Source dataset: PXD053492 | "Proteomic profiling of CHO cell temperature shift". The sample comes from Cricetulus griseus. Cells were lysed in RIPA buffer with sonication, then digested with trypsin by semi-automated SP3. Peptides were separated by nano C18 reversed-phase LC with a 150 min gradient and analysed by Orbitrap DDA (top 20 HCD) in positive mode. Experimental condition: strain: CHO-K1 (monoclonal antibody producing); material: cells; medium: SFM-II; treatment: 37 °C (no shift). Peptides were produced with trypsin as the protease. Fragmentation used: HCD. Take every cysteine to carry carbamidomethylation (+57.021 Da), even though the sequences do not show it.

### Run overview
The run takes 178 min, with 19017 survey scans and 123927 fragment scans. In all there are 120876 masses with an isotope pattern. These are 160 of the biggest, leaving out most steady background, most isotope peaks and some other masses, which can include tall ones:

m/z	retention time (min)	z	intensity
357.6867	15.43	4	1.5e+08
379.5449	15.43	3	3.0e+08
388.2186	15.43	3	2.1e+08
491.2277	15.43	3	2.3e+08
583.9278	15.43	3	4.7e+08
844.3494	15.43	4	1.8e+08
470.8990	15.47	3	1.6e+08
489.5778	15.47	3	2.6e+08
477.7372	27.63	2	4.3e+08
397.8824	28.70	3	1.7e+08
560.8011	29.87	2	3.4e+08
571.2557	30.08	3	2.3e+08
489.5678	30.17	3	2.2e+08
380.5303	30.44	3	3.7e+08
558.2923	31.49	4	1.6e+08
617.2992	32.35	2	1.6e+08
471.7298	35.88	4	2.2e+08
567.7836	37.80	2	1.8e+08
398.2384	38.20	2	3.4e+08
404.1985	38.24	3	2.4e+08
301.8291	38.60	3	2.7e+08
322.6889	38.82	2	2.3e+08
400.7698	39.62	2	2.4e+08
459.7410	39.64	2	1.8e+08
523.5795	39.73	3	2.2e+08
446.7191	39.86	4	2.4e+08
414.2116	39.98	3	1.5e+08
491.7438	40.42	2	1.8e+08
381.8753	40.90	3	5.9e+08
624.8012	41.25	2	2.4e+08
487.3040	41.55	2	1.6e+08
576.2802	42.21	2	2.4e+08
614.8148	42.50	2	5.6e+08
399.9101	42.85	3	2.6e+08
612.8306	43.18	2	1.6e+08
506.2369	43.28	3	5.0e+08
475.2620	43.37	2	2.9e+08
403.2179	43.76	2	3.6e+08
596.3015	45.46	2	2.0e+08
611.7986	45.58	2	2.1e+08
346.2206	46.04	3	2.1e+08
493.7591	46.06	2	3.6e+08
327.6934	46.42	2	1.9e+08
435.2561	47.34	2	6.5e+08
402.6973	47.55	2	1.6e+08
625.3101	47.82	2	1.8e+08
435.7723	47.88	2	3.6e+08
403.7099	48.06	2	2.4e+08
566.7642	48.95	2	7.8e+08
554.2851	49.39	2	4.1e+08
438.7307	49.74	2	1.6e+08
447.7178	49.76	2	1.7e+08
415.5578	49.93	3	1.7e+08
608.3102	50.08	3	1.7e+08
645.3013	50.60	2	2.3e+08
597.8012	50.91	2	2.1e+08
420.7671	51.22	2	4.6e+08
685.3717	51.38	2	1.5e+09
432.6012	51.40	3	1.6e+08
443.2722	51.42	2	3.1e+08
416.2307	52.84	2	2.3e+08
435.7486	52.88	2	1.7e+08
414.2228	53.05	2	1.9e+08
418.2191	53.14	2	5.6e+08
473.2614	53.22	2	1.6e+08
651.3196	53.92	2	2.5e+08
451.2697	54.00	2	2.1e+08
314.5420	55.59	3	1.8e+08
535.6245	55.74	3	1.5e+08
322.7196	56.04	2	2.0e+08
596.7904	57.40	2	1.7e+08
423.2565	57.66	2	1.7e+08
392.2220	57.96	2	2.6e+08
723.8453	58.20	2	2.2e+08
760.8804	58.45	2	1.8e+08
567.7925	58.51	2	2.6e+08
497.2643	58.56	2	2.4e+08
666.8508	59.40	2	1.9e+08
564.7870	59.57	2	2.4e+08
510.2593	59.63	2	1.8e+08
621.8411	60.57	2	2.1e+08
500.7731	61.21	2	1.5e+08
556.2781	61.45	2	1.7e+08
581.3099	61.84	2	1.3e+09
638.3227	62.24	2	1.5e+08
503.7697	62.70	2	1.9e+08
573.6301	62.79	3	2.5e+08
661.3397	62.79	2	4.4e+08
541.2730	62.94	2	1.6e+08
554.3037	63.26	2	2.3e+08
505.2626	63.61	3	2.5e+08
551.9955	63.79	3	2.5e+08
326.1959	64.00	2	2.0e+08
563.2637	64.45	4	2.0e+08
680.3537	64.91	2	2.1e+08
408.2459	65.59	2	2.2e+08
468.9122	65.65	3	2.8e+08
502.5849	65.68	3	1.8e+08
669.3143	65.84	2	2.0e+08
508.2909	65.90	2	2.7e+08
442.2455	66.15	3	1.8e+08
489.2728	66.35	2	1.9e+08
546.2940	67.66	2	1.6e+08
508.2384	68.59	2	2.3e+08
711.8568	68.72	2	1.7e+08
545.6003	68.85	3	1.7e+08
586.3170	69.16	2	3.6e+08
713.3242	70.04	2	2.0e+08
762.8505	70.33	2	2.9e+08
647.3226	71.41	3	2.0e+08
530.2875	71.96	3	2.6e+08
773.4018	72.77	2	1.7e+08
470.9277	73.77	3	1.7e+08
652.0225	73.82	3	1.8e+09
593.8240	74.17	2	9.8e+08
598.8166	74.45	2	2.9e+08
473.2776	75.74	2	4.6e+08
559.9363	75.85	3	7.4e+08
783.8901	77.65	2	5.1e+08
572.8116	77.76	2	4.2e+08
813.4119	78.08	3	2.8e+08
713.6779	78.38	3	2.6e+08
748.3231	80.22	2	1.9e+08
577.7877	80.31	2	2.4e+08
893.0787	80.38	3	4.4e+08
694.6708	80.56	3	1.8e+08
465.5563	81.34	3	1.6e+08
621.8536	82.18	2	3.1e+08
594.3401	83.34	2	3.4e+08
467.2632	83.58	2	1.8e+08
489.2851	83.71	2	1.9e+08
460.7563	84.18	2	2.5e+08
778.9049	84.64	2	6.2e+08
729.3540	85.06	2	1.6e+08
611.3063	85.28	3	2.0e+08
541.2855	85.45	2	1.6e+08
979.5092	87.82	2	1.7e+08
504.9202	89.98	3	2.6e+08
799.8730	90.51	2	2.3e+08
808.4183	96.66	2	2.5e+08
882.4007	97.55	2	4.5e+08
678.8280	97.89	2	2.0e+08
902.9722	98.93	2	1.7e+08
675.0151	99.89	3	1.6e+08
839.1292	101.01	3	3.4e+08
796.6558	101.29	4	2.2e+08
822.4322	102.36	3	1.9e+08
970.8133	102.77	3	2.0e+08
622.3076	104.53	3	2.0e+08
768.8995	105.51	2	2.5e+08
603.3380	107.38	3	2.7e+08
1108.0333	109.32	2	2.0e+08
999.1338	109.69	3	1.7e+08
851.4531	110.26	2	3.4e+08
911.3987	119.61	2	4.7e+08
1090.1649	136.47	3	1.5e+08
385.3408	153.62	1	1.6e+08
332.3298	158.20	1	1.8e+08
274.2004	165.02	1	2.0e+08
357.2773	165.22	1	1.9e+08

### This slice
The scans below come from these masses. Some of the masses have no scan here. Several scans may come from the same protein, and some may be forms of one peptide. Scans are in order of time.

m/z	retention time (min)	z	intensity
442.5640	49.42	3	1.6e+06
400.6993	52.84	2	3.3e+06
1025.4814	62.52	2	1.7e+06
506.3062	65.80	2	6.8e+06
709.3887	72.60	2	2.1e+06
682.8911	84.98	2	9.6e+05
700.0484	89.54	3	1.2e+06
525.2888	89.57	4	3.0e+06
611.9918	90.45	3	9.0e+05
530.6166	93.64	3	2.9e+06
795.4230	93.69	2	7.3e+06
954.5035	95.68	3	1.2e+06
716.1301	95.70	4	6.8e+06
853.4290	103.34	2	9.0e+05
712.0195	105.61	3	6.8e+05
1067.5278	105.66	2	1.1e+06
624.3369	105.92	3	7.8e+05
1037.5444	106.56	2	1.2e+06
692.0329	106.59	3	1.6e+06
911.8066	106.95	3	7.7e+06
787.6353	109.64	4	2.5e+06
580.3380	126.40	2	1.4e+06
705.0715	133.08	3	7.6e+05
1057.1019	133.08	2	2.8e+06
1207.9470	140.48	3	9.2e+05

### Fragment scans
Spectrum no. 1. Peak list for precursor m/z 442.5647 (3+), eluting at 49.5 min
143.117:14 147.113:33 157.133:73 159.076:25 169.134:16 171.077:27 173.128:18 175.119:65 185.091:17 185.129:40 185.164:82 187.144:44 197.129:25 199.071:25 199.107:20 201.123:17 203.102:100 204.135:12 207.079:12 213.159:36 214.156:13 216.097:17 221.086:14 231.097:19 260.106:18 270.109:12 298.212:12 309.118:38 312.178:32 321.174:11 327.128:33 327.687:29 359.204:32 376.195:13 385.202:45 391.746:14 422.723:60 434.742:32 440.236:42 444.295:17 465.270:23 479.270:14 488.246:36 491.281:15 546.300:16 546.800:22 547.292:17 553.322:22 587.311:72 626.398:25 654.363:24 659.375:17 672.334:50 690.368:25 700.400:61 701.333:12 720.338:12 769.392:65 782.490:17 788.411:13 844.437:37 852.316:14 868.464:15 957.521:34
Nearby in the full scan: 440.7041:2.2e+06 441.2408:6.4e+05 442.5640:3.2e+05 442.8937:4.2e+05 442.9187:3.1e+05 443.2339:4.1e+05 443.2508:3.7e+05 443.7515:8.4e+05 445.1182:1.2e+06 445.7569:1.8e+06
Candidate peptides:
* ESQLVDTLQHR, probability 0.99
From: Uveal autoantigen with coiled-coil domains and ankyrin repeats (Uaca, A0A8C2L8F7)
Identified fragments:
143.117 14 none
147.113 33 none
157.133 73 none
159.076 25 none
169.134 16 none
171.077 27 none
173.128 18 none
175.119 65 y1
185.091 17 none
185.129 40 none
185.164 82 none
187.144 44 none
197.129 25 none
199.071 25 b2-H2O
199.107 20 none
201.123 17 none
203.102 100 none
204.135 12 none
207.079 12 none
213.159 36 none
214.156 13 none
216.097 17 none
221.086 14 none
231.097 19 none
260.106 18 none
270.109 12 none
298.212 12 none
309.118 38 none
312.178 32 y2
321.174 11 none
327.128 33 b3-H2O
327.687 29 y5^2+
359.204 32 none
376.195 13 y6-H2O^2+
385.202 45 y6^2+
391.746 14 none
422.723 60 none
434.742 32 y7^2+
440.236 42 y3
444.295 17 none
465.270 23 none
479.270 14 none
488.246 36 none
491.281 15 y8^2+
546.300 16 y9-H2O^2+
546.800 22 y9-NH3^2+
547.292 17 none
553.322 22 y4
587.311 72 none
626.398 25 none
654.363 24 y5
659.375 17 none
672.334 50 none
690.368 25 none
700.400 61 none
701.333 12 none
720.338 12 none
769.392 65 y6
782.490 17 none
788.411 13 none
844.437 37 none
852.316 14 none
868.464 15 y7
957.521 34 none
Probably mixed in: ALIVEPSR, 2+, precursor 442.76. Ions: b2 185.129, b3 298.212, y3 359.204, y4 488.246, y5 587.311, y6 700.400

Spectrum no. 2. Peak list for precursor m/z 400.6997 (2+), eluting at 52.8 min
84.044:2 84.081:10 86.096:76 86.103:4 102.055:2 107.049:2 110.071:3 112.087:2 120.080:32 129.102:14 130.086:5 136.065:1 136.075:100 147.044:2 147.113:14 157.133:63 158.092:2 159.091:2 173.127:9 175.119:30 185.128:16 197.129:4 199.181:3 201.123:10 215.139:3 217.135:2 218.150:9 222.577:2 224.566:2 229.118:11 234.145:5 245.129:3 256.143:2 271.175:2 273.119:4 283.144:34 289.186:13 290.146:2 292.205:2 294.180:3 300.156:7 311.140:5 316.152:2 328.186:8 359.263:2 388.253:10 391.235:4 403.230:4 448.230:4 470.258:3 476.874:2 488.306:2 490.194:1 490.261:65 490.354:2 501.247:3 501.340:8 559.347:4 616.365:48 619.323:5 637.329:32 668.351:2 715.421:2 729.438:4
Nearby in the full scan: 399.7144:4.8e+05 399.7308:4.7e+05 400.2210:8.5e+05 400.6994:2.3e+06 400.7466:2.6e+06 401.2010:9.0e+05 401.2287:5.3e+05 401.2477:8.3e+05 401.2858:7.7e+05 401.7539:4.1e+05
Candidate peptides: unassigned
Part of the spectrum fits: ALDLVAAK, 2+, precursor 400.75. Ions: y1 147.113, b2 185.128, y2 218.150, y3 289.186, b3 300.156, y4 388.253, y5 501.340, y6 616.365

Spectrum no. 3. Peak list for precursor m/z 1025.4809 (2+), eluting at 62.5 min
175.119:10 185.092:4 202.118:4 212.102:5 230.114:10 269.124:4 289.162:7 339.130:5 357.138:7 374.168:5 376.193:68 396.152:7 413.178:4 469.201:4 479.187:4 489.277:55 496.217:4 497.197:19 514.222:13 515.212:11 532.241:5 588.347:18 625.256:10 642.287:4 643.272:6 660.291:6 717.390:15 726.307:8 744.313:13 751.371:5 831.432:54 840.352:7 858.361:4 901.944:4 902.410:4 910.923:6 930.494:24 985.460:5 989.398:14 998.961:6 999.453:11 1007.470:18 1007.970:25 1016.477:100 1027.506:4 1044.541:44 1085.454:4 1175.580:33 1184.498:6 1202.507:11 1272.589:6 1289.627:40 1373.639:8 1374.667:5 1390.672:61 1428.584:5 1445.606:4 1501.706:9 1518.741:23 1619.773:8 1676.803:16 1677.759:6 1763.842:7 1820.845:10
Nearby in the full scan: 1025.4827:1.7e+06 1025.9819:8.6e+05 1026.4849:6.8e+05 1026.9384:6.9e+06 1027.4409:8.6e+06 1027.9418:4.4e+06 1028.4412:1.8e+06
Candidate peptides:
* QTGSGTQTNMNVNEVISNR, probability 0.99
From: Fumarate hydratase, mitochondrial (Fh, G3H6M5)
Identified fragments:
175.119 10 y1
185.092 4 none
202.118 4 a2
212.102 5 b2-H2O
230.114 10 b2
269.124 4 b3-H2O
289.162 7 y2
339.130 5 none
357.138 7 b4-NH3
374.168 5 b4
376.193 68 y3
396.152 7 none
413.178 4 b5-H2O
469.201 4 none
479.187 4 none
489.277 55 y4
496.217 4 none
497.197 19 none
514.222 13 b6-H2O
515.212 11 b6-NH3
532.241 5 b6
588.347 18 y5
625.256 10 none
642.287 4 b7-H2O
643.272 6 b7-NH3
660.291 6 b7
717.390 15 y6
726.307 8 none
744.313 13 b8-NH3
751.371 5 none
831.432 54 y7
840.352 7 none
858.361 4 b9-NH3
901.944 4 none
902.410 4 y17-NH3^2+
910.923 6 y17^2+
930.494 24 y8
985.460 5 none
989.398 14 b10-NH3
998.961 6 none
999.453 11 none
1007.470 18 none
1007.970 25 none
1016.477 100 parent-H2O^2+
1027.506 4 y9-NH3
1044.541 44 y9
1085.454 4 none
1175.580 33 y10
1184.498 6 none
1202.507 11 b12-NH3
1272.589 6 y11-NH3
1289.627 40 y11
1373.639 8 y12-NH3
1374.667 5 none
1390.672 61 y12
1428.584 5 none
1445.606 4 b14-NH3
1501.706 9 y13-NH3
1518.741 23 y13
1619.773 8 y14
1676.803 16 y15
1677.759 6 none
1763.842 7 y16
1820.845 10 y17

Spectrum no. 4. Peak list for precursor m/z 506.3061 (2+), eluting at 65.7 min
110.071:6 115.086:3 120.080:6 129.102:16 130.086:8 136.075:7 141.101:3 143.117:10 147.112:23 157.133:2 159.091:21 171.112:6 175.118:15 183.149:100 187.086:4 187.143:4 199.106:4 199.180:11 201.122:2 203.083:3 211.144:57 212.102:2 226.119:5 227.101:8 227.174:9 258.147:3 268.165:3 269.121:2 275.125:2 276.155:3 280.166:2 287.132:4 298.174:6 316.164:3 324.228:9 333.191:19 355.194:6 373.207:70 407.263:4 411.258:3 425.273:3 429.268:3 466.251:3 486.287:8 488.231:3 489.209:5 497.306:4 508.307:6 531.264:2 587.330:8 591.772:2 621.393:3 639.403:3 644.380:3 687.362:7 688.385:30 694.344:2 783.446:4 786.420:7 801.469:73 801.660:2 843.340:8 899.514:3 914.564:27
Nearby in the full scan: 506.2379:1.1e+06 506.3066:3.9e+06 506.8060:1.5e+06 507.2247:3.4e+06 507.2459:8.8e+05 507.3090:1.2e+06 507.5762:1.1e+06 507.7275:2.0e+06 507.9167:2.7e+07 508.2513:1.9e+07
Candidate peptides:
* PLLTTLPEK, probability 0.99
From: 3-hydroxyacyl-CoA dehydrogenase type-2 (Hsd17b10, G3H7U0)
Identified fragments:
110.071 6 none
115.086 3 none
120.080 6 none
129.102 16 y1-H2O
130.086 8 y1-NH3
136.075 7 none
141.101 3 none
143.117 10 none
147.112 23 y1
157.133 2 none
159.091 21 none
171.112 6 none
175.118 15 none
183.149 100 a2
187.086 4 none
187.143 4 none
199.106 4 internal PE-CO
199.180 11 internal LL-CO
201.122 2 none
203.083 3 none
211.144 57 b2
212.102 2 none
226.119 5 none
227.101 8 internal PE
227.174 9 internal LL
258.147 3 y2-H2O
268.165 3 none
269.121 2 none
275.125 2 none
276.155 3 y2
280.166 2 none
287.132 4 none
298.174 6 none
316.164 3 none
324.228 9 b3
333.191 19 none
355.194 6 y3-H2O
373.207 70 y3
407.263 4 b4-H2O
411.258 3 none
425.273 3 b4
429.268 3 internal LLTT
466.251 3 none
486.287 8 y4
488.231 3 none
489.209 5 none
497.306 4 parent-H2O^2+
508.307 6 b5-H2O
531.264 2 none
587.330 8 none
591.772 2 none
621.393 3 b6-H2O
639.403 3 b6
644.380 3 none
687.362 7 none
688.385 30 y6
694.344 2 none
783.446 4 none
786.420 7 none
801.469 73 y7
801.660 2 none
843.340 8 none
899.514 3 none
914.564 27 none

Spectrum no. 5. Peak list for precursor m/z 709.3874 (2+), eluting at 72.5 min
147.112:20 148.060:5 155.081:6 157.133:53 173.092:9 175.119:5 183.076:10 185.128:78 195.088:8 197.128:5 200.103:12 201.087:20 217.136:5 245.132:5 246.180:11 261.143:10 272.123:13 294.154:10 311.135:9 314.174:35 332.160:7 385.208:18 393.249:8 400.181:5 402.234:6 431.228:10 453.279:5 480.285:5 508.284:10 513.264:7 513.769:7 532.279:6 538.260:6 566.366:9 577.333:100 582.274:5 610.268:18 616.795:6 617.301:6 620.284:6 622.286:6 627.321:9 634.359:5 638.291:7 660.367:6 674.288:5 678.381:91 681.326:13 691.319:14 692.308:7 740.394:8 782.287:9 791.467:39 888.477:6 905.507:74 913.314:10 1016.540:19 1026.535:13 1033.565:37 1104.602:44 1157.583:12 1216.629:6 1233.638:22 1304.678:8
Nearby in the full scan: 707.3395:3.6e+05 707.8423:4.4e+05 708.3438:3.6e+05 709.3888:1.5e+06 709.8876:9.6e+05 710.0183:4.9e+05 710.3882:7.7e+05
Candidate peptides:
* LAEAQNITPSFVK, probability 0.99
From: ATP-dependent zinc metalloprotease YME1L1 (Yme1l1, A0A9J7FM77)
Identified fragments:
147.112 20 y1
148.060 5 none
155.081 6 none
157.133 53 a2
173.092 9 internal AE-CO
175.119 5 none
183.076 10 internal AE-H2O
185.128 78 b2
195.088 8 none
197.128 5 none
200.103 12 internal AQ
201.087 20 internal AE
217.136 5 none
245.132 5 none
246.180 11 y2
261.143 10 none
272.123 13 internal AEA
294.154 10 none
311.135 9 none
314.174 35 b3
332.160 7 internal PSF
385.208 18 b4
393.249 8 y3
400.181 5 internal AEAQ
402.234 6 none
431.228 10 internal PSFV
453.279 5 none
480.285 5 y4
508.284 10 y9-H2O^2+
513.264 7 b5
513.769 7 none
532.279 6 none
538.260 6 none
566.366 9 none
577.333 100 y5
582.274 5 none
610.268 18 none
616.795 6 none
617.301 6 none
620.284 6 none
622.286 6 none
627.321 9 none
634.359 5 none
638.291 7 none
660.367 6 y6-H2O
674.288 5 none
678.381 91 y6
681.326 13 none
691.319 14 none
692.308 7 none
740.394 8 b7
782.287 9 none
791.467 39 y7
888.477 6 y8-NH3
905.507 74 y8
913.314 10 none
1016.540 19 y9-NH3
1026.535 13 none
1033.565 37 y9
1104.602 44 y10
1157.583 12 none
1216.629 6 y11-NH3
1233.638 22 y11
1304.678 8 y12

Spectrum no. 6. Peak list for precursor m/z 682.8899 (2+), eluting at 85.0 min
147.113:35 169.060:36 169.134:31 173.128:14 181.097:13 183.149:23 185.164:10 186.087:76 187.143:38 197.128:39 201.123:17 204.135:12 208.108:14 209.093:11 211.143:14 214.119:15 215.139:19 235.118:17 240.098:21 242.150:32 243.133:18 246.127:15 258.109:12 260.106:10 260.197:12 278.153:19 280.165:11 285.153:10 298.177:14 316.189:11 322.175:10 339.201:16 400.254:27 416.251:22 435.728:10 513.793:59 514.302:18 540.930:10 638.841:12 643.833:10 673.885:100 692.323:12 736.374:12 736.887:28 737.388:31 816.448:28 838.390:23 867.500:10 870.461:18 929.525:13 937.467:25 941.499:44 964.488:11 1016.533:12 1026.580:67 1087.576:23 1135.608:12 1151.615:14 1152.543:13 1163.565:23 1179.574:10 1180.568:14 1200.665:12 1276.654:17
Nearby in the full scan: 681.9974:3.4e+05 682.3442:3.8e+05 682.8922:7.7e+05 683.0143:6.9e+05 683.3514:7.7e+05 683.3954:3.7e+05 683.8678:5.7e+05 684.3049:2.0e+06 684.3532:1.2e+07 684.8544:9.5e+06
Candidate peptides:
* QPIPLEQVEALK, probability 0.90
From: Uveal autoantigen with coiled-coil domains and ankyrin repeats (Uaca, A0A8C2L8F7)
Identified fragments:
147.113 35 y1
169.060 36 none
169.134 31 none
173.128 14 none
181.097 13 none
183.149 23 none
185.164 10 none
186.087 76 none
187.143 38 none
197.128 39 none
201.123 17 none
204.135 12 none
208.108 14 b2-H2O
209.093 11 b2-NH3
211.143 14 none
214.119 15 none
215.139 19 none
235.118 17 none
240.098 21 none
242.150 32 none
243.133 18 none
246.127 15 none
258.109 12 none
260.106 10 none
260.197 12 y2
278.153 19 none
280.165 11 none
285.153 10 none
298.177 14 none
316.189 11 none
322.175 10 b3-NH3
339.201 16 b3
400.254 27 none
416.251 22 none
435.728 10 none
513.793 59 y9^2+
514.302 18 none
540.930 10 none
638.841 12 none
643.833 10 none
673.885 100 parent-H2O^2+
692.323 12 none
736.374 12 none
736.887 28 none
737.388 31 none
816.448 28 y7
838.390 23 none
867.500 10 none
870.461 18 none
929.525 13 y8
937.467 25 none
941.499 44 none
964.488 11 none
1016.533 12 b9-H2O
1026.580 67 y9
1087.576 23 b10-H2O
1135.608 12 none
1151.615 14 none
1152.543 13 none
1163.565 23 none
1179.574 10 none
1180.568 14 none
1200.665 12 b11-H2O
1276.654 17 none

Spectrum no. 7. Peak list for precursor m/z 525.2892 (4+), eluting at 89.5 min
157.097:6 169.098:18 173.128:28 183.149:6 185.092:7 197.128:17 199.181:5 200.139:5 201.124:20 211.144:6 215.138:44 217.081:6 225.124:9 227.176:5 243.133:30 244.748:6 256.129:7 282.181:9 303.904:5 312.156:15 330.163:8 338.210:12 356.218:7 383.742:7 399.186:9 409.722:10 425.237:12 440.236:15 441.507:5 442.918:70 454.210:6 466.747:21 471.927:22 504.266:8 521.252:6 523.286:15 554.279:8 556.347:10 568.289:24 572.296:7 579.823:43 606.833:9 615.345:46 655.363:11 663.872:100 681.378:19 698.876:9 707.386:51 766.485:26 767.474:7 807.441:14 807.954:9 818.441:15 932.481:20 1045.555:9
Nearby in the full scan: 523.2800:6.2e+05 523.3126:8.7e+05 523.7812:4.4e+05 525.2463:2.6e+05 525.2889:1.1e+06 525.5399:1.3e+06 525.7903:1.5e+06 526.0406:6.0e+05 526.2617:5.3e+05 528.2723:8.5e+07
Candidate peptides:
* ELLESISPALLNHLQGHAR, probability 0.99
From: Pumilio homolog 3 (Pum3, A0A9J7GRI4)
Identified fragments:
157.097 6 internal SP-CO
169.098 18 internal PA
173.128 28 internal SI-CO
183.149 6 none
185.092 7 internal SP
197.128 17 none
199.181 5 internal LL-CO
200.139 5 none
201.124 20 internal SI
211.144 6 none
215.138 44 a2
217.081 6 internal ES
225.124 9 b2-H2O
227.176 5 internal LL
243.133 30 b2
244.748 6 none
256.129 7 internal SPA
282.181 9 internal PAL
303.904 5 none
312.156 15 internal LES-H2O
330.163 8 internal LES
338.210 12 b3-H2O
356.218 7 b3
383.742 7 none
399.186 9 none
409.722 10 y7^2+
425.237 12 none
440.236 15 y4
441.507 5 none
442.918 70 y12^3+
454.210 6 none
466.747 21 y8^2+
471.927 22 y13^3+
504.266 8 none
521.252 6 none
523.286 15 y9^2+
554.279 8 b5-H2O
556.347 10 none
568.289 24 y5
572.296 7 b5
579.823 43 y10^2+
606.833 9 y11-NH3^2+
615.345 46 y11^2+
655.363 11 y12-NH3^2+
663.872 100 y12^2+
681.378 19 y6
698.876 9 y13-NH3^2+
707.386 51 y13^2+
766.485 26 none
767.474 7 none
807.441 14 y15^2+
807.954 9 none
818.441 15 y7
932.481 20 y8
1045.555 9 y9

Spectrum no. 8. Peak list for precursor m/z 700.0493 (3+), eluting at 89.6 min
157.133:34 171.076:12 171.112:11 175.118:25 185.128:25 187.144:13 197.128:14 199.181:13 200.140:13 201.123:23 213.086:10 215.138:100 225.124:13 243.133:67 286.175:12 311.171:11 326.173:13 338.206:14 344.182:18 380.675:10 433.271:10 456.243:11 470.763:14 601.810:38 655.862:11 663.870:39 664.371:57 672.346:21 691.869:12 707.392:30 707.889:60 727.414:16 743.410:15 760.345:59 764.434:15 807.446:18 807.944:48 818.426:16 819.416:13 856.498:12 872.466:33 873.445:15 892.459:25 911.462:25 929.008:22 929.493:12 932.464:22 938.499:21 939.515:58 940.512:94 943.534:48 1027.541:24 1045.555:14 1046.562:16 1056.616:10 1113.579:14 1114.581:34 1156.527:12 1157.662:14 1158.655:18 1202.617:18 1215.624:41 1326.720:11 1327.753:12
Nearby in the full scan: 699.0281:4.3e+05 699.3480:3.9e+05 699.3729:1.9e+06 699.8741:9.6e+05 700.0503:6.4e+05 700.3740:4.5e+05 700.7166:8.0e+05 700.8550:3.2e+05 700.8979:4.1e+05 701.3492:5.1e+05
The same neutral mass as scan 7, at another charge and at about the same time. The peaks in common include that scan's b2, y7, y8, y9, y12^2+, y13^2+ and y15^2+.
Candidate peptides:
* ELLESISPALLNHLQGHAR, probability 0.99
From: Pumilio homolog 3 (Pum3, A0A9J7GRI4)
Identified fragments:
157.133 34 none
171.076 12 none
171.112 11 none
175.118 25 y1
185.128 25 none
187.144 13 none
197.128 14 none
199.181 13 none
200.140 13 none
201.123 23 none
213.086 10 none
215.138 100 a2
225.124 13 b2-H2O
243.133 67 b2
286.175 12 none
311.171 11 none
326.173 13 none
338.206 14 b3-H2O
344.182 18 none
380.675 10 none
433.271 10 none
456.243 11 none
470.763 14 none
601.810 38 none
655.862 11 none
663.870 39 y12^2+
664.371 57 y12^2+ isotope
672.346 21 none
691.869 12 none
707.392 30 y13^2+
707.889 60 none
727.414 16 none
743.410 15 none
760.345 59 none
764.434 15 none
807.446 18 y15^2+
807.944 48 none
818.426 16 y7
819.416 13 none
856.498 12 none
872.466 33 none
873.445 15 none
892.459 25 none
911.462 25 none
929.008 22 none
929.493 12 none
932.464 22 y8
938.499 21 none
939.515 58 none
940.512 94 b9
943.534 48 none
1027.541 24 none
1045.555 14 y9
1046.562 16 y9 isotope
1056.616 10 none
1113.579 14 none
1114.581 34 none
1156.527 12 none
1157.662 14 none
1158.655 18 y10
1202.617 18 none
1215.624 41 none
1326.720 11 y12
1327.753 12 none

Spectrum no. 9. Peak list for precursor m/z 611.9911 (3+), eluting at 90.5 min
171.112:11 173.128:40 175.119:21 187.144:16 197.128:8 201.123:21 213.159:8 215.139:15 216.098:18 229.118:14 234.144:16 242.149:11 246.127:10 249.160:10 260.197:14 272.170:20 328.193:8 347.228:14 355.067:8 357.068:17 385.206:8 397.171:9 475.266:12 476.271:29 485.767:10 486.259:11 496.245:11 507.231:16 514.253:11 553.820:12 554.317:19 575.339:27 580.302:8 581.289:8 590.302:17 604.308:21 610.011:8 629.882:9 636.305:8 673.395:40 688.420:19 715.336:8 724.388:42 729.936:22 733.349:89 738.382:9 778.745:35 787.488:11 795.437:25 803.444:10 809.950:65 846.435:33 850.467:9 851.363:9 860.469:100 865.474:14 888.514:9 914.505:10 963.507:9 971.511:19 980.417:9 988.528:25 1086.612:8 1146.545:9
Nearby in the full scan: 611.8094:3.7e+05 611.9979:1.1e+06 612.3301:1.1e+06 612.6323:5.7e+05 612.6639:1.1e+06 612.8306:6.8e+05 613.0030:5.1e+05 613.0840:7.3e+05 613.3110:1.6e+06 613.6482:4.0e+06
Candidate peptides:
* KQAFEELQGDLVELSK, probability 0.99
From: Pumilio homolog 3 (Pum3, A0A9J7GRI4)
Identified fragments:
171.112 11 none
173.128 40 none
175.119 21 none
187.144 16 none
197.128 8 none
201.123 21 none
213.159 8 none
215.139 15 none
216.098 18 none
229.118 14 none
234.144 16 y2
242.149 11 none
246.127 10 none
249.160 10 none
260.197 14 none
272.170 20 none
328.193 8 b3
347.228 14 y3
355.067 8 none
357.068 17 none
385.206 8 internal GDLV
397.171 9 none
475.266 12 b4
476.271 29 y4
485.767 10 y9-H2O^2+
486.259 11 y9-NH3^2+
496.245 11 none
507.231 16 none
514.253 11 none
553.820 12 none
554.317 19 none
575.339 27 y5
580.302 8 none
581.289 8 none
590.302 17 none
604.308 21 b5
610.011 8 none
629.882 9 none
636.305 8 none
673.395 40 none
688.420 19 y6
715.336 8 b6-H2O
724.388 42 none
729.936 22 none
733.349 89 b6
738.382 9 none
778.745 35 none
787.488 11 none
795.437 25 none
803.444 10 y7
809.950 65 none
846.435 33 b7
850.467 9 none
851.363 9 none
860.469 100 y8
865.474 14 none
888.514 9 none
914.505 10 none
963.507 9 none
971.511 19 y9-NH3
980.417 9 none
988.528 25 y9
1086.612 8 none
1146.545 9 b10

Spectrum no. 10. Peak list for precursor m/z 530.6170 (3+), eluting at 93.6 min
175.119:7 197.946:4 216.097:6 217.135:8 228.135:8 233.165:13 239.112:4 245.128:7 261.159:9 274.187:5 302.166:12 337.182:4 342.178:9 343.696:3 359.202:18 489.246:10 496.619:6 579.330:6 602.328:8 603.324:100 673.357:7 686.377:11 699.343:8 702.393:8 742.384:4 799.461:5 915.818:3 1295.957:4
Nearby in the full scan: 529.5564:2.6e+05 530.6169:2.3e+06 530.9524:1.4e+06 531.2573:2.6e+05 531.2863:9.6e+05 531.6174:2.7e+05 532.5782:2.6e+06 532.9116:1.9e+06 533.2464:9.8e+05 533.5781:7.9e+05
Candidate peptides:
* VQNFLASQVPFPSR, probability 0.99
From: 3-hydroxyacyl-CoA dehydrogenase type-2 (Hsd17b10, G3H7U0)
Identified fragments:
175.119 7 y1
197.946 4 none
216.097 6 internal SQ
217.135 8 internal PF-CO
228.135 8 b2
233.165 13 internal FL-CO
239.112 4 none
245.128 7 internal PF
261.159 9 internal FL
274.187 5 none
302.166 12 y5^2+
337.182 4 none
342.178 9 b3
343.696 3 none
359.202 18 y3
489.246 10 b4
496.619 6 none
579.330 6 none
602.328 8 b5
603.324 100 y5
673.357 7 none
686.377 11 none
699.343 8 none
702.393 8 y6
742.384 4 b7-H2O
799.461 5 none
915.818 3 none
1295.957 4 none

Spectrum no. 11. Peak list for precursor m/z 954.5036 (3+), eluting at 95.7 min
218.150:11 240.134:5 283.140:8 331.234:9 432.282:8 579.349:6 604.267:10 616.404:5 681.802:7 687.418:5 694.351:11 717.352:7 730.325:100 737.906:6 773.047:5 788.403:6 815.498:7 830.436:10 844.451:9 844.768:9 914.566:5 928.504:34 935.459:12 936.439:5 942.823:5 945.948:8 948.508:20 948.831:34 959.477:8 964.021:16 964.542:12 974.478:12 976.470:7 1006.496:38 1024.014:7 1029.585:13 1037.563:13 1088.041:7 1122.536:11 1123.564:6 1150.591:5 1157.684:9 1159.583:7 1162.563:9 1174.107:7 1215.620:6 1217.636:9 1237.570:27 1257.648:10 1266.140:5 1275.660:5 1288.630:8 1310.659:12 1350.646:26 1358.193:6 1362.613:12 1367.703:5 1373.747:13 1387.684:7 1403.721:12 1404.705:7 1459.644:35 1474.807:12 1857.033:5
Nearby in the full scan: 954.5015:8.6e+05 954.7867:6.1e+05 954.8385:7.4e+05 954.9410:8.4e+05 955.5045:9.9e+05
Candidate peptides:
* KLGESCLFAPANVTSEKDVQAALTLAK, probability 0.99
From: 3-hydroxyacyl-CoA dehydrogenase type-2 (Hsd17b10, G3H7U0)
Identified fragments:
218.150 11 y2
240.134 5 internal APA
283.140 8 internal PAN
331.234 9 y3
432.282 8 y4
579.349 6 y11^2+
604.267 10 none
616.404 5 y6
681.802 7 none
687.418 5 none
694.351 11 b13^2+
717.352 7 none
730.325 100 none
737.906 6 y14^2+
773.047 5 none
788.403 6 b7
815.498 7 y8
830.436 10 none
844.451 9 y16^2+
844.768 9 none
914.566 5 y9
928.504 34 y18^2+
935.459 12 b8
936.439 5 none
942.823 5 none
945.948 8 none
948.508 20 parent-H2O^3+
948.831 34 parent-NH3^3+
959.477 8 none
964.021 16 y19^2+
964.542 12 none
974.478 12 b18^2+
976.470 7 none
1006.496 38 b9
1024.014 7 b19^2+
1029.585 13 y10
1037.563 13 y20^2+
1088.041 7 b20^2+
1122.536 11 none
1123.564 6 b21^2+
1150.591 5 none
1157.684 9 y11
1159.583 7 none
1162.563 9 none
1174.107 7 y22^2+
1215.620 6 b23^2+
1217.636 9 y23^2+
1237.570 27 none
1257.648 10 b24-NH3^2+
1266.140 5 b24^2+
1275.660 5 none
1288.630 8 b12
1310.659 12 y25^2+
1350.646 26 none
1358.193 6 b26^2+
1362.613 12 none
1367.703 5 none
1373.747 13 y13
1387.684 7 b13
1403.721 12 none
1404.705 7 none
1459.644 35 none
1474.807 12 y14
1857.033 5 none

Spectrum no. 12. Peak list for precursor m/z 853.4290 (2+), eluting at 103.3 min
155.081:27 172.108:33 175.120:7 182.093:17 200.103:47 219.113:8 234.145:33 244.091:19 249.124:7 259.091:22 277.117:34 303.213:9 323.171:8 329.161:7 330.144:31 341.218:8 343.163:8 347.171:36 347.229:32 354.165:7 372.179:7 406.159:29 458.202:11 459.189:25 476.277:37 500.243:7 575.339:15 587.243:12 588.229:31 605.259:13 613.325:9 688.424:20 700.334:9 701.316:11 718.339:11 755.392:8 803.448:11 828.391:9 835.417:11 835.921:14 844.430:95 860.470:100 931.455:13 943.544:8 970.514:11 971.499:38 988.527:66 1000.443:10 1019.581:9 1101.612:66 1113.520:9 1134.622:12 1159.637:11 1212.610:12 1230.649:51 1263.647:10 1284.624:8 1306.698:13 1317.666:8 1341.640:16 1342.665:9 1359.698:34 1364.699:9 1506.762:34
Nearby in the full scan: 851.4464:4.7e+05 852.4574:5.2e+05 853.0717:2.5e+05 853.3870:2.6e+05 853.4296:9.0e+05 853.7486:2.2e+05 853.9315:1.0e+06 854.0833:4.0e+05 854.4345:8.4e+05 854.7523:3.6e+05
Against scan 9, this peptide measures about 128.11 Da lighter. The peaks in common include scan 9's y2, y3, y5, y6, y7, y8 and y9. Shifted by that mass: scan 9's b7 to 718.339 (b6 here).
Candidate peptides:
* QAFEELQGDLVELSK, probability 0.99
From: Pumilio homolog 3 (Pum3, A0A9J7GRI4)
Identified fragments:
155.081 27 none
172.108 33 a2
175.120 7 none
182.093 17 b2-H2O
200.103 47 b2
219.113 8 internal AF
234.145 33 y2
244.091 19 none
249.124 7 internal FE-CO
259.091 22 internal EE
277.117 34 internal FE
303.213 9 none
323.171 8 none
329.161 7 b3-H2O
330.144 31 b3-NH3
341.218 8 none
343.163 8 none
347.171 36 b3
347.229 32 y3
354.165 7 internal EEL-H2O
372.179 7 internal EEL
406.159 29 internal FEE
458.202 11 b4-H2O
459.189 25 b4-NH3
476.277 37 none
500.243 7 none
575.339 15 y5
587.243 12 b5-H2O
588.229 31 b5-NH3
605.259 13 b5
613.325 9 none
688.424 20 y6
700.334 9 b6-H2O
701.316 11 b6-NH3
718.339 11 b6
755.392 8 none
803.448 11 y7
828.391 9 b7-H2O
835.417 11 none
835.921 14 none
844.430 95 parent-H2O^2+
860.470 100 y8
931.455 13 none
943.544 8 none
970.514 11 y9-H2O
971.499 38 y9-NH3
988.527 66 y9
1000.443 10 b9-H2O
1019.581 9 none
1101.612 66 y10
1113.520 9 b10-H2O
1134.622 12 none
1159.637 11 none
1212.610 12 none
1230.649 51 y11
1263.647 10 none
1284.624 8 none
1306.698 13 none
1317.666 8 none
1341.640 16 b12-H2O
1342.665 9 y12-NH3
1359.698 34 y12
1364.699 9 none
1506.762 34 y13

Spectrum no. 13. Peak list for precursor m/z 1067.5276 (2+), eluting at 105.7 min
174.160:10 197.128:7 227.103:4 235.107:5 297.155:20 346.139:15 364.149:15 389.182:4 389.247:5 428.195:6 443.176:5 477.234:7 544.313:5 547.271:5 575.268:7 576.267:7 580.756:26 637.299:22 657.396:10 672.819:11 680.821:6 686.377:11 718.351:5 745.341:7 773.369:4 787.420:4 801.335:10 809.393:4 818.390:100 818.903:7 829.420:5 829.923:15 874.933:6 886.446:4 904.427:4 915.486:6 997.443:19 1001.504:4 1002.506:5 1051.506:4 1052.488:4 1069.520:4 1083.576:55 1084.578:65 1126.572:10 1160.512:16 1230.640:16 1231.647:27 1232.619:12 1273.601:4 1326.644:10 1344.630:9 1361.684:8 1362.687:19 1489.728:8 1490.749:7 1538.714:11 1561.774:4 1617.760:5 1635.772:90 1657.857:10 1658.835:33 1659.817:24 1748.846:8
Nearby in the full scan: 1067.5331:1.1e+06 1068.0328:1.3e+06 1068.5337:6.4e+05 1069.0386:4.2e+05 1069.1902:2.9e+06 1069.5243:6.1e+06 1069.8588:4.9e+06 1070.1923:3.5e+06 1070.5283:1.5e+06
Candidate peptides:
* FSELPAQMFPAGATPAEITR, probability 0.99
From: Protein AAR2 homolog (Aar2, G3GXV6)
Identified fragments:
174.160 10 none
197.128 7 none
227.103 4 none
235.107 5 b2
297.155 20 internal PAQ
346.139 15 b3-H2O
364.149 15 b3
389.182 4 none
389.247 5 y3
428.195 6 internal PAQM
443.176 5 none
477.234 7 b4
544.313 5 none
547.271 5 none
575.268 7 none
576.267 7 none
580.756 26 none
637.299 22 none
657.396 10 none
672.819 11 none
680.821 6 none
686.377 11 y6
718.351 5 none
745.341 7 none
773.369 4 b7
787.420 4 y7
801.335 10 none
809.393 4 none
818.390 100 none
818.903 7 none
829.420 5 y16^2+
829.923 15 none
874.933 6 none
886.446 4 none
904.427 4 b8
915.486 6 y9
997.443 19 none
1001.504 4 none
1002.506 5 none
1051.506 4 b9
1052.488 4 none
1069.520 4 none
1083.576 55 y11
1084.578 65 y11 isotope
1126.572 10 none
1160.512 16 none
1230.640 16 y12
1231.647 27 none
1232.619 12 none
1273.601 4 none
1326.644 10 none
1344.630 9 none
1361.684 8 y13
1362.687 19 none
1489.728 8 y14
1490.749 7 none
1538.714 11 none
1561.774 4 none
1617.760 5 none
1635.772 90 none
1657.857 10 y16
1658.835 33 none
1659.817 24 none
1748.846 8 none

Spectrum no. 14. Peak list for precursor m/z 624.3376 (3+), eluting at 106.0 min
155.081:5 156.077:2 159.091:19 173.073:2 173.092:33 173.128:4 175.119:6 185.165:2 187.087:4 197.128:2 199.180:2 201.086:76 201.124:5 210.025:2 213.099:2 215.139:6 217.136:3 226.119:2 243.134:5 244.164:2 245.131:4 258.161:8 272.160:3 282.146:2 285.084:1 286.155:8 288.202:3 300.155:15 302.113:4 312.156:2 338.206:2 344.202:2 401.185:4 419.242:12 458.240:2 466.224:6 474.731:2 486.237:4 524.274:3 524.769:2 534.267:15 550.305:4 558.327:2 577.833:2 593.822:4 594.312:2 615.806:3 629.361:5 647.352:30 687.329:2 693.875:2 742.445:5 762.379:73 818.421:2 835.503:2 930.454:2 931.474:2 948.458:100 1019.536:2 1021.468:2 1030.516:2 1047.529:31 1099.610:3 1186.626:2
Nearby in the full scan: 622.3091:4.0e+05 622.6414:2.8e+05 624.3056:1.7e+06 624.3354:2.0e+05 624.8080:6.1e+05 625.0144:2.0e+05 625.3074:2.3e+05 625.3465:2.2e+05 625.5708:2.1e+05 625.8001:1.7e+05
Relative to scan 8, the neutral mass is about 227.14 Da lighter. Shared peaks include scan 8's b2. Shifted by that mass, divided by the ion's charge: scan 8's y9 to 818.421 (y7 here), y12^2+ to 550.305 (y10^2+ here), y13^2+ to 593.822 (y11^2+ here), y15^2+ to 693.875 (y13^2+ here).
Candidate peptides:
* ELLESISPALLNHLQGH, probability 0.85
From: Pumilio homolog 3 (Pum3, A0A9J7GRI4)
Identified fragments:
155.081 5 none
156.077 2 y1
159.091 19 none
173.073 2 none
173.092 33 none
173.128 4 none
175.119 6 none
185.165 2 none
187.087 4 none
197.128 2 none
199.180 2 none
201.086 76 none
201.124 5 none
210.025 2 none
213.099 2 y2
215.139 6 a2
217.136 3 none
226.119 2 none
243.134 5 b2
244.164 2 none
245.131 4 none
258.161 8 none
272.160 3 none
282.146 2 none
285.084 1 none
286.155 8 none
288.202 3 none
300.155 15 none
302.113 4 none
312.156 2 none
338.206 2 b3-H2O
344.202 2 none
401.185 4 none
419.242 12 none
458.240 2 none
466.224 6 none
474.731 2 none
486.237 4 none
524.274 3 none
524.769 2 none
534.267 15 none
550.305 4 y10^2+
558.327 2 none
577.833 2 none
593.822 4 y11^2+
594.312 2 none
615.806 3 none
629.361 5 none
647.352 30 none
687.329 2 none
693.875 2 y13^2+
742.445 5 none
762.379 73 none
818.421 2 y7
835.503 2 none
930.454 2 none
931.474 2 none
948.458 100 none
1019.536 2 none
1021.468 2 none
1030.516 2 none
1047.529 31 none
1099.610 3 y10
1186.626 2 y11

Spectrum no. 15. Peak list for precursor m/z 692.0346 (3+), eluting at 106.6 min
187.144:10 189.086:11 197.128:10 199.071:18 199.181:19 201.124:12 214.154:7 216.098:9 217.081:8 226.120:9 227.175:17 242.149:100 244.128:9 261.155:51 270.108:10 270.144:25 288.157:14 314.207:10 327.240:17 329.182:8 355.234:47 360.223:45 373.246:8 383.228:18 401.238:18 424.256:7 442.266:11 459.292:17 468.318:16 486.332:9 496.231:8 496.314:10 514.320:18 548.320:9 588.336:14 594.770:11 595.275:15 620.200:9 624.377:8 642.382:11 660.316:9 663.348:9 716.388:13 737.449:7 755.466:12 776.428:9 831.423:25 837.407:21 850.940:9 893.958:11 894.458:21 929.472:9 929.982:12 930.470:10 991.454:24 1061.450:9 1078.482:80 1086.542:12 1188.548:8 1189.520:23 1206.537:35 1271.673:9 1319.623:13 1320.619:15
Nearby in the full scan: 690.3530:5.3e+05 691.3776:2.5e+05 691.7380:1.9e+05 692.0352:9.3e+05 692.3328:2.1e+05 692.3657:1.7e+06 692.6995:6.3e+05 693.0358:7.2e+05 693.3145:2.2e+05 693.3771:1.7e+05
Candidate peptides:
* GAIILSSLLQSCDQEVVNK, probability 0.99
From: Pumilio homolog 3 (Pum3, A0A9J7GRI4)
Identified fragments:
187.144 10 none
189.086 11 none
197.128 10 none
199.071 18 none
199.181 19 internal II-CO
201.124 12 internal LS
214.154 7 a3
216.098 9 internal QS
217.081 8 none
226.120 9 none
227.175 17 internal II
242.149 100 b3
244.128 9 y2-NH3
261.155 51 y2
270.108 10 none
270.144 25 internal LSS-H2O
288.157 14 internal LSS
314.207 10 internal ILS
327.240 17 a4
329.182 8 internal LQS
355.234 47 b4
360.223 45 y3
373.246 8 none
383.228 18 none
401.238 18 internal ILSS
424.256 7 none
442.266 11 y4-NH3
459.292 17 y4
468.318 16 b5
486.332 9 none
496.231 8 y8^2+
496.314 10 none
514.320 18 none
548.320 9 none
588.336 14 y5
594.770 11 y10-H2O^2+
595.275 15 y10-H2O^2+ isotope
620.200 9 none
624.377 8 b7-H2O
642.382 11 b7
660.316 9 y11^2+
663.348 9 none
716.388 13 y6
737.449 7 b8-H2O
755.466 12 b8
776.428 9 none
831.423 25 y7
837.407 21 none
850.940 9 none
893.958 11 none
894.458 21 none
929.472 9 none
929.982 12 none
930.470 10 none
991.454 24 y8
1061.450 9 y9-NH3
1078.482 80 y9
1086.542 12 none
1188.548 8 none
1189.520 23 y10-NH3
1206.537 35 y10
1271.673 9 none
1319.623 13 y11
1320.619 15 y11 isotope

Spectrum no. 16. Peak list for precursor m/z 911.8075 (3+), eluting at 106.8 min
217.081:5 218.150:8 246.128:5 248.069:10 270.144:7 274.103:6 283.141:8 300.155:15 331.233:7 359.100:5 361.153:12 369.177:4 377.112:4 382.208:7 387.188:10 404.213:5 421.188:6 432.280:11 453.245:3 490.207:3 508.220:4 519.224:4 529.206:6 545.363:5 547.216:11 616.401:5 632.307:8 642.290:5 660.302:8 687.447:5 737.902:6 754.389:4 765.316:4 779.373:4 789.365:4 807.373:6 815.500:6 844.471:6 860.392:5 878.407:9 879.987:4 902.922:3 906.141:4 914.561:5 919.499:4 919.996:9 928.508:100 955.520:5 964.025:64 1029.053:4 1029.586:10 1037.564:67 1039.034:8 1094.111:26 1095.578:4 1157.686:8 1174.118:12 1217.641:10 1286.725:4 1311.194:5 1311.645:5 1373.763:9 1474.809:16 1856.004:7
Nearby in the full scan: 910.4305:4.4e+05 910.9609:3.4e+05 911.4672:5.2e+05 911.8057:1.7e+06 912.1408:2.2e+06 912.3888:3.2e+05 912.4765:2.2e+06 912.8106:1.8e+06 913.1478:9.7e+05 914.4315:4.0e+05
Against scan 11, this peptide measures about 128.09 Da lighter. Recurring here: that scan's y13, y14, y14^2+, y18^2+, y19^2+, y20^2+, y22^2+ and y23^2+. Moved by the same mass: scan 11's b7 to 660.302 (b6 here), b8 to 807.373 (b7 here), b9 to 878.407 (b8 here).
Candidate peptides:
* LGESCLFAPANVTSEKDVQAALTLAK, probability 0.99
From: 3-hydroxyacyl-CoA dehydrogenase type-2 (Hsd17b10, G3H7U0)
Identified fragments:
217.081 5 internal ES
218.150 8 y2
246.128 5 none
248.069 10 internal SC
270.144 7 none
274.103 6 internal GES
283.141 8 internal PAN
300.155 15 b3
331.233 7 y3
359.100 5 internal ESC-H2O
361.153 12 internal SCL
369.177 4 b4-H2O
377.112 4 internal ESC
382.208 7 internal PANV
387.188 10 b4
404.213 5 none
421.188 6 internal CLF
432.280 11 y4
453.245 3 none
490.207 3 none
508.220 4 internal SCLF
519.224 4 a5
529.206 6 b5-H2O
545.363 5 y5
547.216 11 b5
616.401 5 y6
632.307 8 a6
642.290 5 b6-H2O
660.302 8 b6
687.447 5 y7
737.902 6 y14^2+
754.389 4 none
765.316 4 none
779.373 4 a7
789.365 4 b7-H2O
807.373 6 b7
815.500 6 y8
844.471 6 y16^2+
860.392 5 b8-H2O
878.407 9 b8
879.987 4 y17^2+
902.922 3 none
906.141 4 parent-NH3^3+
914.561 5 y9
919.499 4 y18-H2O^2+
919.996 9 y18-NH3^2+
928.508 100 y18^2+
955.520 5 y19-NH3^2+
964.025 64 y19^2+
1029.053 4 y20-NH3^2+
1029.586 10 y10
1037.564 67 y20^2+
1039.034 8 none
1094.111 26 y21^2+
1095.578 4 none
1157.686 8 y11
1174.118 12 y22^2+
1217.641 10 y23^2+
1286.725 4 y12
1311.194 5 none
1311.645 5 none
1373.763 9 y13
1474.809 16 y14
1856.004 7 y18

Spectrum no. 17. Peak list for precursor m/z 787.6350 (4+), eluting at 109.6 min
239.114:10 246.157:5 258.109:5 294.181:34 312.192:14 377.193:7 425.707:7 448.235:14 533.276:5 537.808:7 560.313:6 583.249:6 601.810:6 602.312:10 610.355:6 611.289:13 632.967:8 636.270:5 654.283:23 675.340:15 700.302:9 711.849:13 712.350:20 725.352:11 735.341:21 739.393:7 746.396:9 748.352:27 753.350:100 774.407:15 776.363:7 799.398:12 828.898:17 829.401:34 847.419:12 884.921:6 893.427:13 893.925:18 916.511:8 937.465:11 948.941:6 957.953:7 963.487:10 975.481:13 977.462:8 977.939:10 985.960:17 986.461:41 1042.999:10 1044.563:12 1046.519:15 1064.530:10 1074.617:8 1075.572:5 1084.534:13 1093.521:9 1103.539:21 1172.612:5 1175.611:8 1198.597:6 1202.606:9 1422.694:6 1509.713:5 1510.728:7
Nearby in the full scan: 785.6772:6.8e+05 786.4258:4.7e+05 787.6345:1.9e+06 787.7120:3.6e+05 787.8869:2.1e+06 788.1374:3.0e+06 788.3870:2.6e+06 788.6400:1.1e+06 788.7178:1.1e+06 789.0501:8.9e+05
Candidate peptides:
* THTQDAVPLTLGQEFSGYVQQVHYAMAR, probability 0.99
From: Fumarate hydratase, mitochondrial (Fh, G3H6M5)
Identified fragments:
239.114 10 b2
246.157 5 y2
258.109 5 internal QE
294.181 34 internal PLT-H2O
312.192 14 internal PLT
377.193 7 y3
425.707 7 b8^2+
448.235 14 y4
533.276 5 none
537.808 7 none
560.313 6 none
583.249 6 b5
601.810 6 y10^2+
602.312 10 none
610.355 6 internal PLTLGQ
611.289 13 y5
632.967 8 none
636.270 5 b6-H2O
654.283 23 b6
675.340 15 none
700.302 9 none
711.849 13 y12^2+
712.350 20 y12^2+ isotope
725.352 11 a7
735.341 21 b7-H2O
739.393 7 none
746.396 9 none
748.352 27 y6
753.350 100 b7
774.407 15 none
776.363 7 none
799.398 12 none
828.898 17 y14^2+
829.401 34 none
847.419 12 y7
884.921 6 y15-NH3^2+
893.427 13 y15^2+
893.925 18 y15^2+ isotope
916.511 8 none
937.465 11 none
948.941 6 y16-NH3^2+
957.953 7 none
963.487 10 b9
975.481 13 y8
977.462 8 y17-NH3^2+
977.939 10 none
985.960 17 y17^2+
986.461 41 none
1042.999 10 none
1044.563 12 none
1046.519 15 b10-H2O
1064.530 10 b10
1074.617 8 none
1075.572 5 none
1084.534 13 y19-NH3^2+
1093.521 9 none
1103.539 21 y9
1172.612 5 none
1175.611 8 none
1198.597 6 none
1202.606 9 y10
1422.694 6 y12
1509.713 5 y13
1510.728 7 y13 isotope

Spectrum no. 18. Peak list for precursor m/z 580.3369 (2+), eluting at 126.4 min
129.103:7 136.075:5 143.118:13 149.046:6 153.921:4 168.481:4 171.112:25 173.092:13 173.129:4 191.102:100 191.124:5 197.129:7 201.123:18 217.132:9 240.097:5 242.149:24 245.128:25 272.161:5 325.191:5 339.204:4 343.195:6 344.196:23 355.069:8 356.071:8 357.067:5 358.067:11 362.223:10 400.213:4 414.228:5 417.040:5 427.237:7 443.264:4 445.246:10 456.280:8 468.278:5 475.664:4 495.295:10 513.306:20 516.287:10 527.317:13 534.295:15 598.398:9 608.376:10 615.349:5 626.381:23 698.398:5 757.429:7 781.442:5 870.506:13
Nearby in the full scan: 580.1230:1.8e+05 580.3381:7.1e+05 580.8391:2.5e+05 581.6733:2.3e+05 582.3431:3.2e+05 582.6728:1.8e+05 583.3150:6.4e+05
Candidate peptides:
* VAALTGLPFVTA, probability 0.99
From: Fumarate hydratase, mitochondrial (Fh, G3H6M5)
Identified fragments:
129.103 7 none
136.075 5 none
143.118 13 a2
149.046 6 none
153.921 4 none
168.481 4 none
171.112 25 b2
173.092 13 y2-H2O
173.129 4 internal VT-CO
191.102 100 y2
191.124 5 none
197.129 7 none
201.123 18 internal VT
217.132 9 internal PF-CO
240.097 5 none
242.149 24 b3
245.128 25 internal PF
272.161 5 y3-H2O
325.191 5 none
339.204 4 none
343.195 6 internal ALTG
344.196 23 internal PFV
355.069 8 none
356.071 8 none
357.067 5 none
358.067 11 none
362.223 10 none
400.213 4 none
414.228 5 none
417.040 5 none
427.237 7 none
443.264 4 none
445.246 10 internal PFVT
456.280 8 b5
468.278 5 none
475.664 4 none
495.295 10 b6-H2O
513.306 20 b6
516.287 10 none
527.317 13 none
534.295 15 y5
598.398 9 none
608.376 10 b7-H2O
615.349 5 none
626.381 23 b7
698.398 5 none
757.429 7 none
781.442 5 none
870.506 13 b9

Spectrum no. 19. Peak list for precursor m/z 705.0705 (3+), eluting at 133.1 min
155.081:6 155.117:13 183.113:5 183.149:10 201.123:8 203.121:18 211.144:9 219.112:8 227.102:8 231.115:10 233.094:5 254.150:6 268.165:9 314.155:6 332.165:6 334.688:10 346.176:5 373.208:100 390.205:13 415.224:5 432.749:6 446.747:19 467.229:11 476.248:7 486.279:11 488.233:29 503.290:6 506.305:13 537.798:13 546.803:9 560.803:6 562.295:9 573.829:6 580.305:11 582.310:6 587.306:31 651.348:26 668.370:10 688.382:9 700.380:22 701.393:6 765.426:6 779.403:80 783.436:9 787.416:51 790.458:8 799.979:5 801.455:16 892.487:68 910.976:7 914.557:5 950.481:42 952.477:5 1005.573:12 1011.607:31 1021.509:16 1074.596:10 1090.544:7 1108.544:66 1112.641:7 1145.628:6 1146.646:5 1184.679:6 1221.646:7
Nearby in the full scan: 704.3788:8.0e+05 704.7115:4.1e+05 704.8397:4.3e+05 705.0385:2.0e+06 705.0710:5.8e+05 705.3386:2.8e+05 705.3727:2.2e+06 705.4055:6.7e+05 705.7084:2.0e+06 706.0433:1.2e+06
Candidate peptides:
* VMTIAPGLFATPLLTTLPEK, probability 0.90
From: 3-hydroxyacyl-CoA dehydrogenase type-2 (Hsd17b10, G3H7U0)
Identified fragments:
155.081 6 none
155.117 13 none
183.113 5 none
183.149 10 none
201.123 8 none
203.121 18 a2
211.144 9 none
219.112 8 none
227.102 8 none
231.115 10 b2
233.094 5 none
254.150 6 none
268.165 9 internal PGL
314.155 6 b3-H2O
332.165 6 b3
334.688 10 none
346.176 5 internal MTI
373.208 100 y3
390.205 13 none
415.224 5 none
432.749 6 none
446.747 19 none
467.229 11 none
476.248 7 none
486.279 11 none
488.233 29 none
503.290 6 none
506.305 13 y9^2+
537.798 13 none
546.803 9 none
560.803 6 none
562.295 9 none
573.829 6 none
580.305 11 none
582.310 6 none
587.306 31 none
651.348 26 none
668.370 10 none
688.382 9 y6
700.380 22 none
701.393 6 none
765.426 6 b8-H2O
779.403 80 none
783.436 9 b8
787.416 51 none
790.458 8 y15-H2O^2+
799.979 5 none
801.455 16 none
892.487 68 none
910.976 7 none
914.557 5 y8
950.481 42 none
952.477 5 none
1005.573 12 none
1011.607 31 y9
1021.509 16 none
1074.596 10 none
1090.544 7 none
1108.544 66 none
1112.641 7 y10
1145.628 6 none
1146.646 5 none
1184.679 6 none
1221.646 7 none
Probably mixed in: DIHTLAQLISAYSLVDPEK, 3+, precursor 705.04. Ions: y4 488.233, b5 580.305, y5 587.306, b6 651.348, y6 700.380, b7 779.403, y7 787.416, b8 892.487, y8 950.481, b9 1005.573, y10 1108.544

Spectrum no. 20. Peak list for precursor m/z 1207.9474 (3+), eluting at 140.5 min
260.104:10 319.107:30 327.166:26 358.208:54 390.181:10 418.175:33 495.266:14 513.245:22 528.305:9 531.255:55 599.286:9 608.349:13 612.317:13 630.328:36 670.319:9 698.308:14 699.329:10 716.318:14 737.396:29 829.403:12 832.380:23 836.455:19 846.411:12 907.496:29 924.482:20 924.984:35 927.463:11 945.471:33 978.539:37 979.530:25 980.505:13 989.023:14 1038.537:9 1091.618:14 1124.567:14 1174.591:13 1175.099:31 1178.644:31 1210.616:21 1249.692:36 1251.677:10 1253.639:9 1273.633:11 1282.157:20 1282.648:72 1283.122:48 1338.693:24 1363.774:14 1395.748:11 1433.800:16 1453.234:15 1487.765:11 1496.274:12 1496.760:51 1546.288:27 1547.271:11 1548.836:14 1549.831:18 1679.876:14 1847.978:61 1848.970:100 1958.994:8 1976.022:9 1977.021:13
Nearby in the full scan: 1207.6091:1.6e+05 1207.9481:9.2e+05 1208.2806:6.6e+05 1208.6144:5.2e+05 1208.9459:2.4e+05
Candidate peptides:
* SACVLVSDILGSATGDVQ[Deamidated]PAMDAIASLAAVELHPGGK, probability 0.90
From: Pumilio homolog 3 (Pum3, A0A9J7GRI4)
Identified fragments:
260.104 10 internal CV
319.107 30 b3
327.166 26 none
358.208 54 y4
390.181 10 a4
418.175 33 b4
495.266 14 y5
513.245 22 b5-H2O
528.305 9 none
531.255 55 b5
599.286 9 internal PAMDAI
608.349 13 y6
612.317 13 b6-H2O
630.328 36 b6
670.319 9 none
698.308 14 none
699.329 10 none
716.318 14 none
737.396 29 y7
829.403 12 none
832.380 23 b8
836.455 19 y8
846.411 12 none
907.496 29 y9
924.482 20 y19^2+
924.984 35 y19^2+ isotope
927.463 11 b9-H2O
945.471 33 b9
978.539 37 y10
979.530 25 none
980.505 13 y20-NH3^2+
989.023 14 y20^2+
1038.537 9 y21^2+
1091.618 14 y11
1124.567 14 y23^2+
1174.591 13 none
1175.099 31 y24^2+
1178.644 31 y12
1210.616 21 y25^2+
1249.692 36 y13
1251.677 10 none
1253.639 9 none
1273.633 11 b13
1282.157 20 none
1282.648 72 y27^2+
1283.122 48 none
1338.693 24 none
1363.774 14 none
1395.748 11 y29^2+
1433.800 16 y15
1453.234 15 y30^2+
1487.765 11 y31-H2O^2+
1496.274 12 none
1496.760 51 y31^2+
1546.288 27 y32^2+
1547.271 11 none
1548.836 14 y16
1549.831 18 y16 isotope
1679.876 14 y17
1847.978 61 y19
1848.970 100 y19 isotope
1958.994 8 y20-H2O
1976.022 9 none
1977.021 13 y20

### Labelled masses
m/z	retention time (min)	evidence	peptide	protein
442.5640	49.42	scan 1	ESQLVDTLQHR	Uaca
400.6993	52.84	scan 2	unknown	-
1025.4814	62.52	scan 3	QTGSGTQTNMNVNEVISNR	Fumarate hydratase, mitochondrial (G3H6M5)
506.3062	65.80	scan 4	PLLTTLPEK	Hsd17b10
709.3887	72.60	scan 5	LAEAQNITPSFVK	Yme1l1
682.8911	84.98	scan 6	QPIPLEQVEALK	Uaca
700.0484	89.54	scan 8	ELLESISPALLNHLQGHAR	Pum3
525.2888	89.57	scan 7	ELLESISPALLNHLQGHAR	Pum3
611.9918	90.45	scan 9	KQAFEELQGDLVELSK	Pum3
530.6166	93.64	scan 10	VQNFLASQVPFPSR	Hsd17b10
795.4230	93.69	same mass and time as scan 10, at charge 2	VQNFLASQVPFPSR	Hsd17b10
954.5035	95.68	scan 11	KLGESCLFAPANVTSEKDVQAALTLAK	Hsd17b10
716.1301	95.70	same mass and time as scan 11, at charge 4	KLGESCLFAPANVTSEKDVQAALTLAK	Hsd17b10
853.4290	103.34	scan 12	QAFEELQGDLVELSK	Pum3
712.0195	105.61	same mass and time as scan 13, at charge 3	FSELPAQMFPAGATPAEITR	Aar2
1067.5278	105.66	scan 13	FSELPAQMFPAGATPAEITR	Aar2
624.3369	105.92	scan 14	ELLESISPALLNHLQGH	Pum3
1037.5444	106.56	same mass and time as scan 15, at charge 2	GAIILSSLLQSCDQEVVNK	Pum3
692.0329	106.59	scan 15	GAIILSSLLQSCDQEVVNK	Pum3
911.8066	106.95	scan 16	LGESCLFAPANVTSEKDVQAALTLAK	Hsd17b10
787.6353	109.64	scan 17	THTQDAVPLTLGQEFSGYVQQVHYAMAR	Fumarate hydratase, mitochondrial (G3H6M5)
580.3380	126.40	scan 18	VAALTGLPFVTA	Fumarate hydratase, mitochondrial (G3H6M5)
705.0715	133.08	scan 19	VMTIAPGLFATPLLTTLPEK	Hsd17b10
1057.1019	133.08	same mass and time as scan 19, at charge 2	VMTIAPGLFATPLLTTLPEK	Hsd17b10
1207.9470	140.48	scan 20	SACVLVSDILGSATGDVQ[Deamidated]PAMDAIASLAAVELHPGGK	Pum3

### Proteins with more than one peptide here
- Scans 1 and 6: 2 peptides of Uveal autoantigen with coiled-coil domains and ankyrin repeats (Uaca, A0A8C2L8F7). These scans cover residues 1114-1125 and 1349-1359 of its 1413 residues.
- Scans 3, 17 and 18: 3 peptides of Fumarate hydratase, mitochondrial (Fh, G3H6M5). These scans cover residues 139-157, 231-258 and 294-305 of its 507 residues.
- Scans 4, 10, 11, 16 and 19: 5 peptides of 3-hydroxyacyl-CoA dehydrogenase type-2 (Hsd17b10, G3H7U0). These scans cover residues 53-79 and 193-226 of its 261 residues.
- Scans 7, 8, 9, 12, 14, 15 and 20: 6 peptides of Pumilio homolog 3 (Pum3, A0A9J7GRI4). These scans cover residues 210-225, 495-513, 520-556 and 613-631 of its 662 residues.